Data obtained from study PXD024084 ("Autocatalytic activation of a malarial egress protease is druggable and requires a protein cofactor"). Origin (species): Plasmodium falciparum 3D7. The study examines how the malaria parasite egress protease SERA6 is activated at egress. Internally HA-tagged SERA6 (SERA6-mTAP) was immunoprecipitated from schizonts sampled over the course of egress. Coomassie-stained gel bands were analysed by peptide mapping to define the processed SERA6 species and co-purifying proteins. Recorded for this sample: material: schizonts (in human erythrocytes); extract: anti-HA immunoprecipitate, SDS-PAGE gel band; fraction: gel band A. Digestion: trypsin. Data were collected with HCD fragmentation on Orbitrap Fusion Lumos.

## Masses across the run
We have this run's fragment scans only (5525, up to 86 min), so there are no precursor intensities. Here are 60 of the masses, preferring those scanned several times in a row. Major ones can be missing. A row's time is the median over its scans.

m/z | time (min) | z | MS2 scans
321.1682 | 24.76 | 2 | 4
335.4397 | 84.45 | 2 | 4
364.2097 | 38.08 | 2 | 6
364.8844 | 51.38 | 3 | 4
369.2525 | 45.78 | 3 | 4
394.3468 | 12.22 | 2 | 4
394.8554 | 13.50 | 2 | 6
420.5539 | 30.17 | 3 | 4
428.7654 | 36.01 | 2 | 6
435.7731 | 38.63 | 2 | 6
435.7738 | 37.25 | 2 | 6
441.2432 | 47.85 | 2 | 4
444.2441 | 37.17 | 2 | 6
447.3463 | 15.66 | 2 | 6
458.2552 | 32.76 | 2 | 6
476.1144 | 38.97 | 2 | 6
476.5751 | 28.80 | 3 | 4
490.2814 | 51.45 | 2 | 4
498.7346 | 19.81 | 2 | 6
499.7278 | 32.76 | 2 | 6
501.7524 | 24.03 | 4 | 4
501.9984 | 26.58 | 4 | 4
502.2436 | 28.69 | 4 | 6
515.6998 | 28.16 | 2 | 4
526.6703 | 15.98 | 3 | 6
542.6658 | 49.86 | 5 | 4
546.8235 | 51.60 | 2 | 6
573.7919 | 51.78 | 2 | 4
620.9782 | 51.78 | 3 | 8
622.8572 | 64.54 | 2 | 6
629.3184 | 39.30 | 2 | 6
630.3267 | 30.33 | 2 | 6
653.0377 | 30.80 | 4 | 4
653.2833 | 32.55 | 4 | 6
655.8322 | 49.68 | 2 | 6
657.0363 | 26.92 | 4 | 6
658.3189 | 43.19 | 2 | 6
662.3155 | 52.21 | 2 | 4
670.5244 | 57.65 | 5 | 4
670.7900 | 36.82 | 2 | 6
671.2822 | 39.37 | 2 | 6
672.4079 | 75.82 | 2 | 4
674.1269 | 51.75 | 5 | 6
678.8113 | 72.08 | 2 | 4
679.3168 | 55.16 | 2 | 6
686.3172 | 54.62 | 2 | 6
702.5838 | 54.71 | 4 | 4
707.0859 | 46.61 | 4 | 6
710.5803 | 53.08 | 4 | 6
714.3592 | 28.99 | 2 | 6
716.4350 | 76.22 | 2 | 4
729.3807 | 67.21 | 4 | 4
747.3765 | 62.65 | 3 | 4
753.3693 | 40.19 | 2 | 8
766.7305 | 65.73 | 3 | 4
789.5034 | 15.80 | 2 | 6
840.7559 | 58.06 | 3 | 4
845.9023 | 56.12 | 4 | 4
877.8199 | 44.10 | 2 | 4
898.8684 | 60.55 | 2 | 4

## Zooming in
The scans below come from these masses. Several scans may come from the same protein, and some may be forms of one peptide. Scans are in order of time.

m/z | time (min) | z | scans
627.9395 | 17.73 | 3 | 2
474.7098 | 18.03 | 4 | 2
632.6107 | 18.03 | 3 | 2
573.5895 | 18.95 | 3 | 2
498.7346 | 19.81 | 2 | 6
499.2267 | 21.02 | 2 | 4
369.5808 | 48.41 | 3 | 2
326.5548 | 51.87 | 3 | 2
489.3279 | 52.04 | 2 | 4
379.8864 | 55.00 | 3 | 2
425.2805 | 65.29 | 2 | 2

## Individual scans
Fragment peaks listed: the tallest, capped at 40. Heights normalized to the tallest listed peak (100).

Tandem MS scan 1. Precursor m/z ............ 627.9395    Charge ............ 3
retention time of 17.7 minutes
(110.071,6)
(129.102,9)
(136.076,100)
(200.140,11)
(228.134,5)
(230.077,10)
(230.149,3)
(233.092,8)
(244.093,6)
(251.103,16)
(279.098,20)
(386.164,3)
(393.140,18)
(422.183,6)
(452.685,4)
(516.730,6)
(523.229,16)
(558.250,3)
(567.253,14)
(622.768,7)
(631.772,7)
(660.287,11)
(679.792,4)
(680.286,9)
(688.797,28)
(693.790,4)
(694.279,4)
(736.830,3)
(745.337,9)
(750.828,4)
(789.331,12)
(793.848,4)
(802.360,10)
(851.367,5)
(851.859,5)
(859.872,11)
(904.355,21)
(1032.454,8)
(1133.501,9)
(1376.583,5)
Ions assigned:
| m/z | ion |
|---|---|
| 110.07 | H immonium |
| 136.08 | Y immonium |
| 200.14 | internal NI-CO |
| 228.13 | internal NI |
| 230.08 | internal DN |
| 230.15 | internal TK |
| 244.09 | internal NE |
| 251.10 | a2 |
| 279.10 | b2 |
| 386.16 | y6-H2O 2+ |
| 393.14 | b3 |
| 422.18 | y3 |
| 452.69 | y7 2+ |
| 516.73 | y8 2+ |
| 523.23 | y4 |
| 558.25 | y9-H2O 2+ |
| 567.25 | y9 2+ |
| 622.77 | y10-H2O 2+ |
| 631.77 | y10 2+ |
| 660.29 | y5 |
| 679.79 | y11-H2O 2+ |
| 688.80 | y11 2+ |
| 736.83 | y12-NH3 2+ |
| 745.34 | y12 2+ |
| 789.33 | y6 |
| 793.85 | y13-NH3 2+ |
| 802.36 | y13 2+ |
| 851.37 | y14-NH3 2+ |
| 859.87 | y14 2+ |
| 904.36 | y7 |
| 1032.45 | y8 |
| 1133.50 | y9 |
| 1376.58 | y11 |
Match: YDNINETKDEHTC[+57.0215]SR
ID confidence: 0.99
Not ruled out: none in contention
From: Serine-repeat antigen protein 6 (SERA6, Q9TY96)

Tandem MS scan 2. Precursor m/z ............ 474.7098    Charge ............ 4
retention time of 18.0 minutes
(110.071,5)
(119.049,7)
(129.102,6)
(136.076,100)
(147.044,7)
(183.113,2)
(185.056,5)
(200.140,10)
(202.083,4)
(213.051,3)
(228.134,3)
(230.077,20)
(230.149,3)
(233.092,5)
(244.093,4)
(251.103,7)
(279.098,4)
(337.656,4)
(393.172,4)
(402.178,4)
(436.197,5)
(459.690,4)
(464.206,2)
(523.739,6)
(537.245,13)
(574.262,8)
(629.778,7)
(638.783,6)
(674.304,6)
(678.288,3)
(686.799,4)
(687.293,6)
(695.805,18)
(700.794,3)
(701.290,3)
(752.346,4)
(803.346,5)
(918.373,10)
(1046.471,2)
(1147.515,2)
Compared with scan 1, the neutral mass is about 14.01 Da heavier. Shared peaks include that scan's b2. Moved by the same mass: that scan's y3 to 436.20, y4 to 537.25, y5 to 674.30, y6 to 803.35, y7 to 918.37.
Ions assigned:
| m/z | ion |
|---|---|
| 110.07 | H immonium |
| 136.08 | Y immonium |
| 200.14 | internal NI-CO |
| 202.08 | internal DN-CO |
| 228.13 | internal NI |
| 230.08 | internal DN |
| 230.15 | internal TK |
| 244.09 | internal NE |
| 251.10 | a2 |
| 279.10 | b2 |
| 337.66 | y5 2+ |
| 393.17 | y6-H2O 2+ |
| 402.18 | y6 2+ |
| 436.20 | y3 |
| 459.69 | y7 2+ |
| 464.21 | y11 3+ |
| 523.74 | y8 2+ |
| 537.25 | y4 |
| 574.26 | y9 2+ |
| 629.78 | y10-H2O 2+ |
| 638.78 | y10 2+ |
| 674.30 | y5 |
| 686.80 | y11-H2O 2+ |
| 687.29 | y11-NH3 2+ |
| 695.81 | y11 2+ |
| 752.35 | y12 2+ |
| 803.35 | y6 |
| 918.37 | y7 |
| 1046.47 | y8 |
| 1147.52 | y9 |
Match: YDNINETKDEHTC[+71.0371]SR
ID confidence: 0.70
Not ruled out: none in contention
From: Serine-repeat antigen protein 6 (SERA6, Q9TY96), if the peptide is right

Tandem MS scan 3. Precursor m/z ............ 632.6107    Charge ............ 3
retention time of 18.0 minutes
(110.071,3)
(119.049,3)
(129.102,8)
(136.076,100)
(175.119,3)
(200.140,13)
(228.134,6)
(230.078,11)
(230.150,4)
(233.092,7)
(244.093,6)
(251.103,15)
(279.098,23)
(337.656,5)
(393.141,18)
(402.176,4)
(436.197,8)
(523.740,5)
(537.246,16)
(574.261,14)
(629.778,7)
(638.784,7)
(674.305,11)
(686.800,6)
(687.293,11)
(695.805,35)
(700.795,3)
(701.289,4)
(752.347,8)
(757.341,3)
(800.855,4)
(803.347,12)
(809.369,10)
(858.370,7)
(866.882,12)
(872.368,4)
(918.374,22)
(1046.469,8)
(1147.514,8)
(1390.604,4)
Against scan 1, this peptide measures about 14.01 Da heavier. Shared peaks include scan 1's b2 and b3. Moved by the same mass: that scan's y3 to 436.20, y4 to 537.25, y5 to 674.31, y6 to 803.35, y7 to 918.37.
Ions assigned:
| m/z | ion |
|---|---|
| 110.07 | H immonium |
| 136.08 | Y immonium |
| 175.12 | y1 |
| 200.14 | internal NI-CO |
| 228.13 | internal NI |
| 230.08 | internal DN |
| 230.15 | internal TK |
| 244.09 | internal NE |
| 251.10 | a2 |
| 279.10 | b2 |
| 337.66 | y5 2+ |
| 393.14 | b3 |
| 402.18 | y6 2+ |
| 436.20 | y3 |
| 523.74 | y8 2+ |
| 537.25 | y4 |
| 574.26 | y9 2+ |
| 629.78 | y10-H2O 2+ |
| 638.78 | y10 2+ |
| 674.31 | y5 |
| 686.80 | y11-H2O 2+ |
| 687.29 | y11-NH3 2+ |
| 695.81 | y11 2+ |
| 752.35 | y12 2+ |
| 800.86 | y13-NH3 2+ |
| 803.35 | y6 |
| 809.37 | y13 2+ |
| 858.37 | y14-NH3 2+ |
| 866.88 | y14 2+ |
| 918.37 | y7 |
| 1046.47 | y8 |
| 1147.51 | y9 |
| 1390.60 | y11 |
Match: YDNINETKDEHTC[+71.0371]SR
ID confidence: 0.75
Not ruled out: none in contention
From: Serine-repeat antigen protein 6 (SERA6, Q9TY96), if the peptide is right

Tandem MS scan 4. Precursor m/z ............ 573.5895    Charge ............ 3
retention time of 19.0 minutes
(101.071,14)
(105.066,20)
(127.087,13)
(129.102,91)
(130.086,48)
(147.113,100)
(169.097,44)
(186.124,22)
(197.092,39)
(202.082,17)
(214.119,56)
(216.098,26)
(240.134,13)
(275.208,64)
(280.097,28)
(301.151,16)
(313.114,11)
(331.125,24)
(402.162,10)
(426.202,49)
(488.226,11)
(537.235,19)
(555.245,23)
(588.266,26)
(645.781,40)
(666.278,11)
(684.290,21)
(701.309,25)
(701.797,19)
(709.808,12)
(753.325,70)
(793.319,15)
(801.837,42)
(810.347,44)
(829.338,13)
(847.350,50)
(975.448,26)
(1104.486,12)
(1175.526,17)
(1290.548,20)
Ions assigned:
| m/z | ion |
|---|---|
| 101.07 | Q immonium |
| 129.10 | y1-H2O |
| 130.09 | y1-NH3 |
| 147.11 | y1 |
| 186.12 | a2 |
| 197.09 | b2-NH3 |
| 202.08 | internal NS |
| 214.12 | b2 |
| 216.10 | internal SQ |
| 275.21 | y2 |
| 280.10 | internal C[+47.9847]K |
| 301.15 | b3 |
| 313.11 | internal SQD-H2O |
| 331.13 | internal SQD |
| 402.16 | internal SQDA |
| 426.20 | y3 |
| 488.23 | y7 2+ |
| 537.24 | y4-H2O |
| 555.25 | y4 |
| 588.27 | y9 2+ |
| 645.78 | y10 2+ |
| 666.28 | y5-H2O |
| 684.29 | y5 |
| 709.81 | y11 2+ |
| 753.33 | y12 2+ |
| 801.84 | y13-NH3 2+ |
| 810.35 | y13 2+ |
| 829.34 | y6-H2O |
| 847.35 | y6 |
| 975.45 | y7 |
| 1104.49 | y8 |
| 1175.53 | y9 |
| 1290.55 | y10 |
Match: VNSQDAEKYEEC[+47.9847]KK
ID confidence: 0.90
Not ruled out: none in contention
From: Serine-repeat antigen protein 6 (SERA6, Q9TY96)

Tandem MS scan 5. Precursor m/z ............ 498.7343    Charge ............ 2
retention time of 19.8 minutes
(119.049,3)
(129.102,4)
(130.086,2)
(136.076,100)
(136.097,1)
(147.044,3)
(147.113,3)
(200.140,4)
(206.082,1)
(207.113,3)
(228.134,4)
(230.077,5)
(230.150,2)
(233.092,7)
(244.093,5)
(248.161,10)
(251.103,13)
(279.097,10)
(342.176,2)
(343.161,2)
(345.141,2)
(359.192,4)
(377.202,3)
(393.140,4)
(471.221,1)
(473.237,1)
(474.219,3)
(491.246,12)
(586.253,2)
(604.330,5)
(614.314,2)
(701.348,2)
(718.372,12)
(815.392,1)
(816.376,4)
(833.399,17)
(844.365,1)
Relative to scan 1, the neutral mass is about 885.34 Da lighter. Shared peaks include that scan's b2 and b3. Shifted by that mass: that scan's y8 to 147.11 (y1 here), y9 to 248.16 (y2 here), y11 to 491.25 (y4 here).
Ions assigned:
| m/z | ion |
|---|---|
| 129.10 | y1-H2O |
| 130.09 | y1-NH3 |
| 136.08 | Y immonium |
| 147.11 | y1 |
| 200.14 | internal NI-CO |
| 228.13 | internal NI |
| 230.08 | internal DN |
| 230.15 | y2-H2O |
| 244.09 | internal NE |
| 248.16 | y2 |
| 251.10 | a2 |
| 279.10 | b2 |
| 342.18 | internal NIN |
| 343.16 | internal DNI |
| 345.14 | internal NET |
| 359.19 | y3-H2O |
| 377.20 | y3 |
| 393.14 | b3 |
| 471.22 | internal NINE |
| 473.24 | y4-H2O |
| 474.22 | y4-NH3 |
| 491.25 | y4 |
| 604.33 | y5 |
| 701.35 | y6-NH3 |
| 718.37 | y6 |
| 815.39 | y7-H2O |
| 816.38 | y7-NH3 |
| 833.40 | y7 |
Match: YDNINETK
ID confidence: 0.99
Not ruled out: none in contention
From: Serine-repeat antigen protein 6 (SERA6, Q9TY96)

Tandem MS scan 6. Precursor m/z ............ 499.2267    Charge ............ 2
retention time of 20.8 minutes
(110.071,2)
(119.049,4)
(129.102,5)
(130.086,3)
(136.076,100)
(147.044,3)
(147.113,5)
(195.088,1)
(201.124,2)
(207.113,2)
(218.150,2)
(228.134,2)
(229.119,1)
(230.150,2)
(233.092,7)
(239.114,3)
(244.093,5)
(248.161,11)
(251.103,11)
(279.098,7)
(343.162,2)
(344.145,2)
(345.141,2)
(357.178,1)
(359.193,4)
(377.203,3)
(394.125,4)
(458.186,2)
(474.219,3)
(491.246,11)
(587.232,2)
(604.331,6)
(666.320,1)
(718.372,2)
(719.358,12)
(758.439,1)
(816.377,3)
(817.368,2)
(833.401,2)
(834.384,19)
Compared with scan 5, this peptide measures about 0.98 Da heavier. Recurring here: scan 5's b2, y1, y2, y3, y4 and y5. Shifted by that mass: scan 5's b3 to 394.13, y6 to 719.36, y7 to 834.38.
Ions assigned:
| m/z | ion |
|---|---|
| 129.10 | y1-H2O |
| 130.09 | y1-NH3 |
| 136.08 | Y immonium |
| 147.11 | y1 |
| 201.12 | internal N[+0.9840]I-CO |
| 228.13 | internal IN |
| 229.12 | internal N[+0.9840]I |
| 230.15 | y2-H2O |
| 244.09 | internal NE |
| 248.16 | y2 |
| 251.10 | a2 |
| 279.10 | b2 |
| 343.16 | internal N[+0.9840]IN |
| 344.15 | internal DN[+0.9840]I |
| 345.14 | internal NET |
| 357.18 | internal INE |
| 359.19 | y3-H2O |
| 377.20 | y3 |
| 394.13 | b3 |
| 458.19 | internal DN[+0.9840]IN |
| 474.22 | y4-NH3 |
| 491.25 | y4 |
| 604.33 | y5 |
| 719.36 | y6 |
| 816.38 | y7-H2O |
| 834.38 | y7 |
Match: YDN[+0.9840]INETK
ID confidence: 0.99
Not ruled out: none in contention
From: Serine-repeat antigen protein 6 (SERA6, Q9TY96)

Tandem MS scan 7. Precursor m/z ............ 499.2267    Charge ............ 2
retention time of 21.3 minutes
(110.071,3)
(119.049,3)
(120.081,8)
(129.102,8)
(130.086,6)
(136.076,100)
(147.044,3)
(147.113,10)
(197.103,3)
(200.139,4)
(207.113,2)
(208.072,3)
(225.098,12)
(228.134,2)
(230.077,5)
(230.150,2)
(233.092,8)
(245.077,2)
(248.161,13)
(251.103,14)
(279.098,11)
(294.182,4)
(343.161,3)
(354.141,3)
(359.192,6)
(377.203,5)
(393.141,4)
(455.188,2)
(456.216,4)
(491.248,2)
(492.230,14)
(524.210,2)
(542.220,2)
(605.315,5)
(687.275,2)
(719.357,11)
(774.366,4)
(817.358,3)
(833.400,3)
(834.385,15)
The same precursor as scan 6. A modification may sit on another residue here, which would move the fragments between the two sites. Shared peaks include scan 6's b2, y1, y2, y3, y6 and y7.
Ions assigned:
| m/z | ion |
|---|---|
| 129.10 | y1-H2O |
| 130.09 | y1-NH3 |
| 136.08 | Y immonium |
| 147.11 | y1 |
| 200.14 | internal NI-CO |
| 228.13 | internal NI |
| 230.08 | internal DN |
| 230.15 | y2-H2O |
| 245.08 | internal N[+0.9840]E |
| 248.16 | y2 |
| 251.10 | a2 |
| 279.10 | b2 |
| 343.16 | internal DNI |
| 359.19 | y3-H2O |
| 377.20 | y3 |
| 393.14 | b3 |
| 492.23 | y4 |
| 605.32 | y5 |
| 719.36 | y6 |
| 817.36 | y7-NH3 |
| 834.39 | y7 |
Match: YDNIN[+0.9840]ETK
ID confidence: 0.99
Not ruled out: none in contention
From: Serine-repeat antigen protein 6 (SERA6, Q9TY96)

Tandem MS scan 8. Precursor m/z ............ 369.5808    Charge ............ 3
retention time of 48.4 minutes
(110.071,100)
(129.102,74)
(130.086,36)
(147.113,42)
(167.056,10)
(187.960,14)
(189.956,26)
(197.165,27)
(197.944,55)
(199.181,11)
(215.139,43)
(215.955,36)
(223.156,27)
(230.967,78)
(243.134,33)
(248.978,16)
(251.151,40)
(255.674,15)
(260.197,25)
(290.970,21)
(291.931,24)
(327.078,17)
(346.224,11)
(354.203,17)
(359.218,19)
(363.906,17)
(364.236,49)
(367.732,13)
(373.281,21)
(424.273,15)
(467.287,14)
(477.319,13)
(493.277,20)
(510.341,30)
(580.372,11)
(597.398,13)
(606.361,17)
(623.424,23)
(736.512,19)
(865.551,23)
Ions assigned:
| m/z | ion |
|---|---|
| 110.07 | H immonium |
| 129.10 | y1-H2O |
| 130.09 | y1-NH3 |
| 147.11 | y1 |
| 215.14 | internal IQ[+0.9840]-CO |
| 223.16 | internal LH-CO |
| 243.13 | internal IQ[+0.9840] |
| 251.15 | internal LH |
| 255.67 | y4 2+ |
| 260.20 | y2 |
| 354.20 | b3-NH3 |
| 359.22 | b6-NH3 2+ |
| 363.91 | precursor-NH3 3+ |
| 364.24 | internal ILH |
| 367.73 | b6 2+ |
| 373.28 | y3 |
| 424.27 | b7 2+ |
| 467.29 | b4-NH3 |
| 477.32 | internal ILHI |
| 493.28 | internal Q[+0.9840]ILH |
| 510.34 | y4 |
| 580.37 | b5-NH3 |
| 597.40 | b5 |
| 623.42 | y5 |
| 736.51 | y6 |
| 865.55 | y7 |
Match: KIQ[+0.9840]ILHILK
ID confidence: 0.98
Not ruled out: none in contention
From: Serine-repeat antigen protein 6 (SERA6, Q9TY96)

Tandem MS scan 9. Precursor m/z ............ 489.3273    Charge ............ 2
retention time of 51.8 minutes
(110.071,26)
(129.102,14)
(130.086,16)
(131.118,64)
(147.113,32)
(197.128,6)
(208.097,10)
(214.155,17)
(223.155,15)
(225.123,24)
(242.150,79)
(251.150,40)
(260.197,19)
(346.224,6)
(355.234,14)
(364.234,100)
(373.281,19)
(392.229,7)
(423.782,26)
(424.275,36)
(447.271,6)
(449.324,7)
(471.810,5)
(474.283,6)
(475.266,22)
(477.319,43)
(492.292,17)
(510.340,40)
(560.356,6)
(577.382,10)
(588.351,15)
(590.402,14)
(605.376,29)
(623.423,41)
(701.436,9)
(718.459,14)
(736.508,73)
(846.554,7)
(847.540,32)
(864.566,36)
Compared with scan 8, this peptide measures about 129.08 Da lighter. Recurring here: scan 8's y1, y2, y3, y4, y5 and y6.
Ions assigned:
| m/z | ion |
|---|---|
| 110.07 | H immonium |
| 129.10 | y1-H2O |
| 130.09 | y1-NH3 |
| 147.11 | y1 |
| 214.16 | a2 |
| 223.16 | internal LH-CO |
| 225.12 | b2-NH3 |
| 242.15 | b2 |
| 251.15 | internal LH |
| 260.20 | y2 |
| 355.23 | b3 |
| 364.23 | internal ILH |
| 373.28 | y3 |
| 424.28 | y7-NH3 2+ |
| 477.32 | internal ILHI |
| 492.29 | internal QILH |
| 510.34 | y4 |
| 577.38 | a5 |
| 588.35 | b5-NH3 |
| 605.38 | b5 |
| 623.42 | y5 |
| 701.44 | b6-NH3 |
| 718.46 | b6 |
| 736.51 | y6 |
| 847.54 | y7-NH3 |
| 864.57 | y7 |
Match: IQILHILK
ID confidence: 0.99
Not ruled out: none in contention
From: Serine-repeat antigen protein 6 (SERA6, Q9TY96)

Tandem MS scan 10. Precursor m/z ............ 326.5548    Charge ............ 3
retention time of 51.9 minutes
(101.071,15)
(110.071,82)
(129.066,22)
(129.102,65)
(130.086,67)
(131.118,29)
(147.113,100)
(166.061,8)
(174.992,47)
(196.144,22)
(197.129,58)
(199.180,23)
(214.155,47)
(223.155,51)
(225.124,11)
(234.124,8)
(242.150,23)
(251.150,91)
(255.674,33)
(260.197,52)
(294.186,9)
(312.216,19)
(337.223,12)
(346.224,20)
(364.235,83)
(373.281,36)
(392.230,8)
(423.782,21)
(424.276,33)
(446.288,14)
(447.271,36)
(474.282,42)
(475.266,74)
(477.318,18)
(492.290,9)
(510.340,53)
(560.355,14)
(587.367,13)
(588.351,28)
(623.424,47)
The same neutral mass as scan 9, in a different charge state and at about the same time. Recurring here: scan 9's b2, y1, y2, y3, y4 and y5.
Ions assigned:
| m/z | ion |
|---|---|
| 101.07 | Q immonium |
| 110.07 | H immonium |
| 129.10 | y1-H2O |
| 130.09 | y1-NH3 |
| 147.11 | y1 |
| 214.16 | a2 |
| 223.16 | internal LH-CO |
| 225.12 | b2-NH3 |
| 242.15 | b2 |
| 251.15 | internal LH |
| 255.67 | y4 2+ |
| 260.20 | y2 |
| 294.19 | b5-H2O 2+ |
| 312.22 | y5 2+ |
| 337.22 | b3-H2O |
| 364.24 | internal ILH |
| 373.28 | y3 |
| 424.28 | y7-NH3 2+ |
| 477.32 | internal ILHI |
| 492.29 | internal QILH |
| 510.34 | y4 |
| 587.37 | b5-H2O |
| 588.35 | b5-NH3 |
| 623.42 | y5 |
Match: IQILHILK
ID confidence: 0.90
Not ruled out: QIILHILK (0.05)
From: Serine-repeat antigen protein 6 (SERA6, Q9TY96)

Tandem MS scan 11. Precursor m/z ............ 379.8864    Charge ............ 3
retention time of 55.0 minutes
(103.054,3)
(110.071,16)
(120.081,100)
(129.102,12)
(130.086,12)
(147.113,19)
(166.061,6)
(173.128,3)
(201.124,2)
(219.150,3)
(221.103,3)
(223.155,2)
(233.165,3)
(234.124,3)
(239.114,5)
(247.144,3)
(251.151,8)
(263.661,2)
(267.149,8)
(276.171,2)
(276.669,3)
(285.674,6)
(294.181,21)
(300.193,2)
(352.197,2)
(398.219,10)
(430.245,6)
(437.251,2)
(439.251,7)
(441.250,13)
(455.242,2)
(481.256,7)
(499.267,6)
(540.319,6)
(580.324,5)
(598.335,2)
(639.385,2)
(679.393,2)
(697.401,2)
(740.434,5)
Ions assigned:
| m/z | ion |
|---|---|
| 110.07 | H immonium |
| 120.08 | F immonium |
| 129.10 | y1-H2O |
| 130.09 | y1-NH3 |
| 147.11 | y1 |
| 173.13 | internal TV-CO |
| 201.12 | internal TV |
| 219.15 | internal VF-CO |
| 221.10 | internal HT-H2O |
| 223.16 | internal IH-CO |
| 233.17 | a2 |
| 239.11 | internal HT |
| 247.14 | internal VF |
| 251.15 | internal IH |
| 276.17 | y2-H2O |
| 294.18 | y2 |
| 300.19 | internal TVV |
| 352.20 | internal IHT |
| 398.22 | b3 |
| 430.25 | y7-H2O 2+ |
| 437.25 | internal HTVV |
| 439.25 | y7 2+ |
| 441.25 | y3 |
| 481.26 | b4-H2O |
| 499.27 | b4 |
| 540.32 | y4 |
| 580.32 | b5-H2O |
| 598.34 | b5 |
| 639.39 | y5 |
| 679.39 | b6-H2O |
| 697.40 | b6 |
| 740.43 | y6 |
Match: FIHTVVFFK
ID confidence: 0.99
Not ruled out: none in contention
From: Serine-repeat antigen protein 6 (SERA6, Q9TY96)

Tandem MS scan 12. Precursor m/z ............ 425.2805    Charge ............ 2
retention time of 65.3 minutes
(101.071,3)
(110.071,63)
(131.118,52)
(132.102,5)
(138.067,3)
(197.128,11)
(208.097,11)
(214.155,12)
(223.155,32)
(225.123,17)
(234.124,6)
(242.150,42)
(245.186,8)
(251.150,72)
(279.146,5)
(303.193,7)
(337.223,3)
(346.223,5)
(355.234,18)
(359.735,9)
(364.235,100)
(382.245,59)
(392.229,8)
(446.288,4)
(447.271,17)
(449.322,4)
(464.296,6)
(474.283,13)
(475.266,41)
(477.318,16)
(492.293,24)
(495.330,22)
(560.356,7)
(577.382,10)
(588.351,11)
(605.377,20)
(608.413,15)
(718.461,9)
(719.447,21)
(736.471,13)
Compared with scan 9, the neutral mass is about 128.09 Da lighter. Shared peaks include scan 9's b2, b3, b5 and b6. Shifted by that mass: that scan's y2 to 132.10 (y1 here), y3 to 245.19 (y2 here), y4 to 382.25 (y3 here), y5 to 495.33 (y4 here), y6 to 608.41 (y5 here).
Ions assigned:
| m/z | ion |
|---|---|
| 101.07 | Q immonium |
| 110.07 | H immonium |
| 132.10 | y1 |
| 214.16 | a2 |
| 223.16 | internal LH-CO |
| 225.12 | b2-NH3 |
| 242.15 | b2 |
| 245.19 | y2 |
| 251.15 | internal LH |
| 303.19 | b5 2+ |
| 337.22 | b3-H2O |
| 355.23 | b3 |
| 359.74 | b6 2+ |
| 364.24 | y3-H2O |
| 382.25 | y3 |
| 477.32 | y4-H2O |
| 492.29 | internal QILH |
| 495.33 | y4 |
| 577.38 | a5 |
| 588.35 | b5-NH3 |
| 605.38 | b5 |
| 608.41 | y5 |
| 718.46 | b6 |
| 719.45 | y6-NH3 |
| 736.47 | y6 |
Match: IQILHIL
ID confidence: 0.98
Not ruled out: none in contention
From: Serine-repeat antigen protein 6 (SERA6, Q9TY96)

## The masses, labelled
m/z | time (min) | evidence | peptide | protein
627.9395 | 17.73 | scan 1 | YDNINETKDEHTC[+57.0215]SR | SERA6
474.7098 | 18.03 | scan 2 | YDNINETKDEHTC[+71.0371]SR (uncertain) | SERA6, if the peptide is right
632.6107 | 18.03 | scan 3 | YDNINETKDEHTC[+71.0371]SR (uncertain) | SERA6, if the peptide is right
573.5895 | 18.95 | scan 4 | VNSQDAEKYEEC[+47.9847]KK | SERA6
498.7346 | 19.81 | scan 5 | YDNINETK | SERA6
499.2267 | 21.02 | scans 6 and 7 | YDN[+0.9840]INETK | SERA6
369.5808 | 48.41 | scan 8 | KIQ[+0.9840]ILHILK | SERA6
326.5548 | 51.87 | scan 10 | IQILHILK | SERA6
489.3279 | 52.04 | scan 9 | IQILHILK | SERA6
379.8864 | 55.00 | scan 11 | FIHTVVFFK | SERA6
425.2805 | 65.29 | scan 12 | IQILHIL | SERA6

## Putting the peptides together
- Scans 1, 4, 5, 6, 7, 8, 9, 10, 11 and 12: 7 peptides of Serine-repeat antigen protein 6 (SERA6, Q9TY96). These scans cover residues 861-869, 948-956 and 970-998 of its 1031 residues. Scans 2 and 3 may belong here too.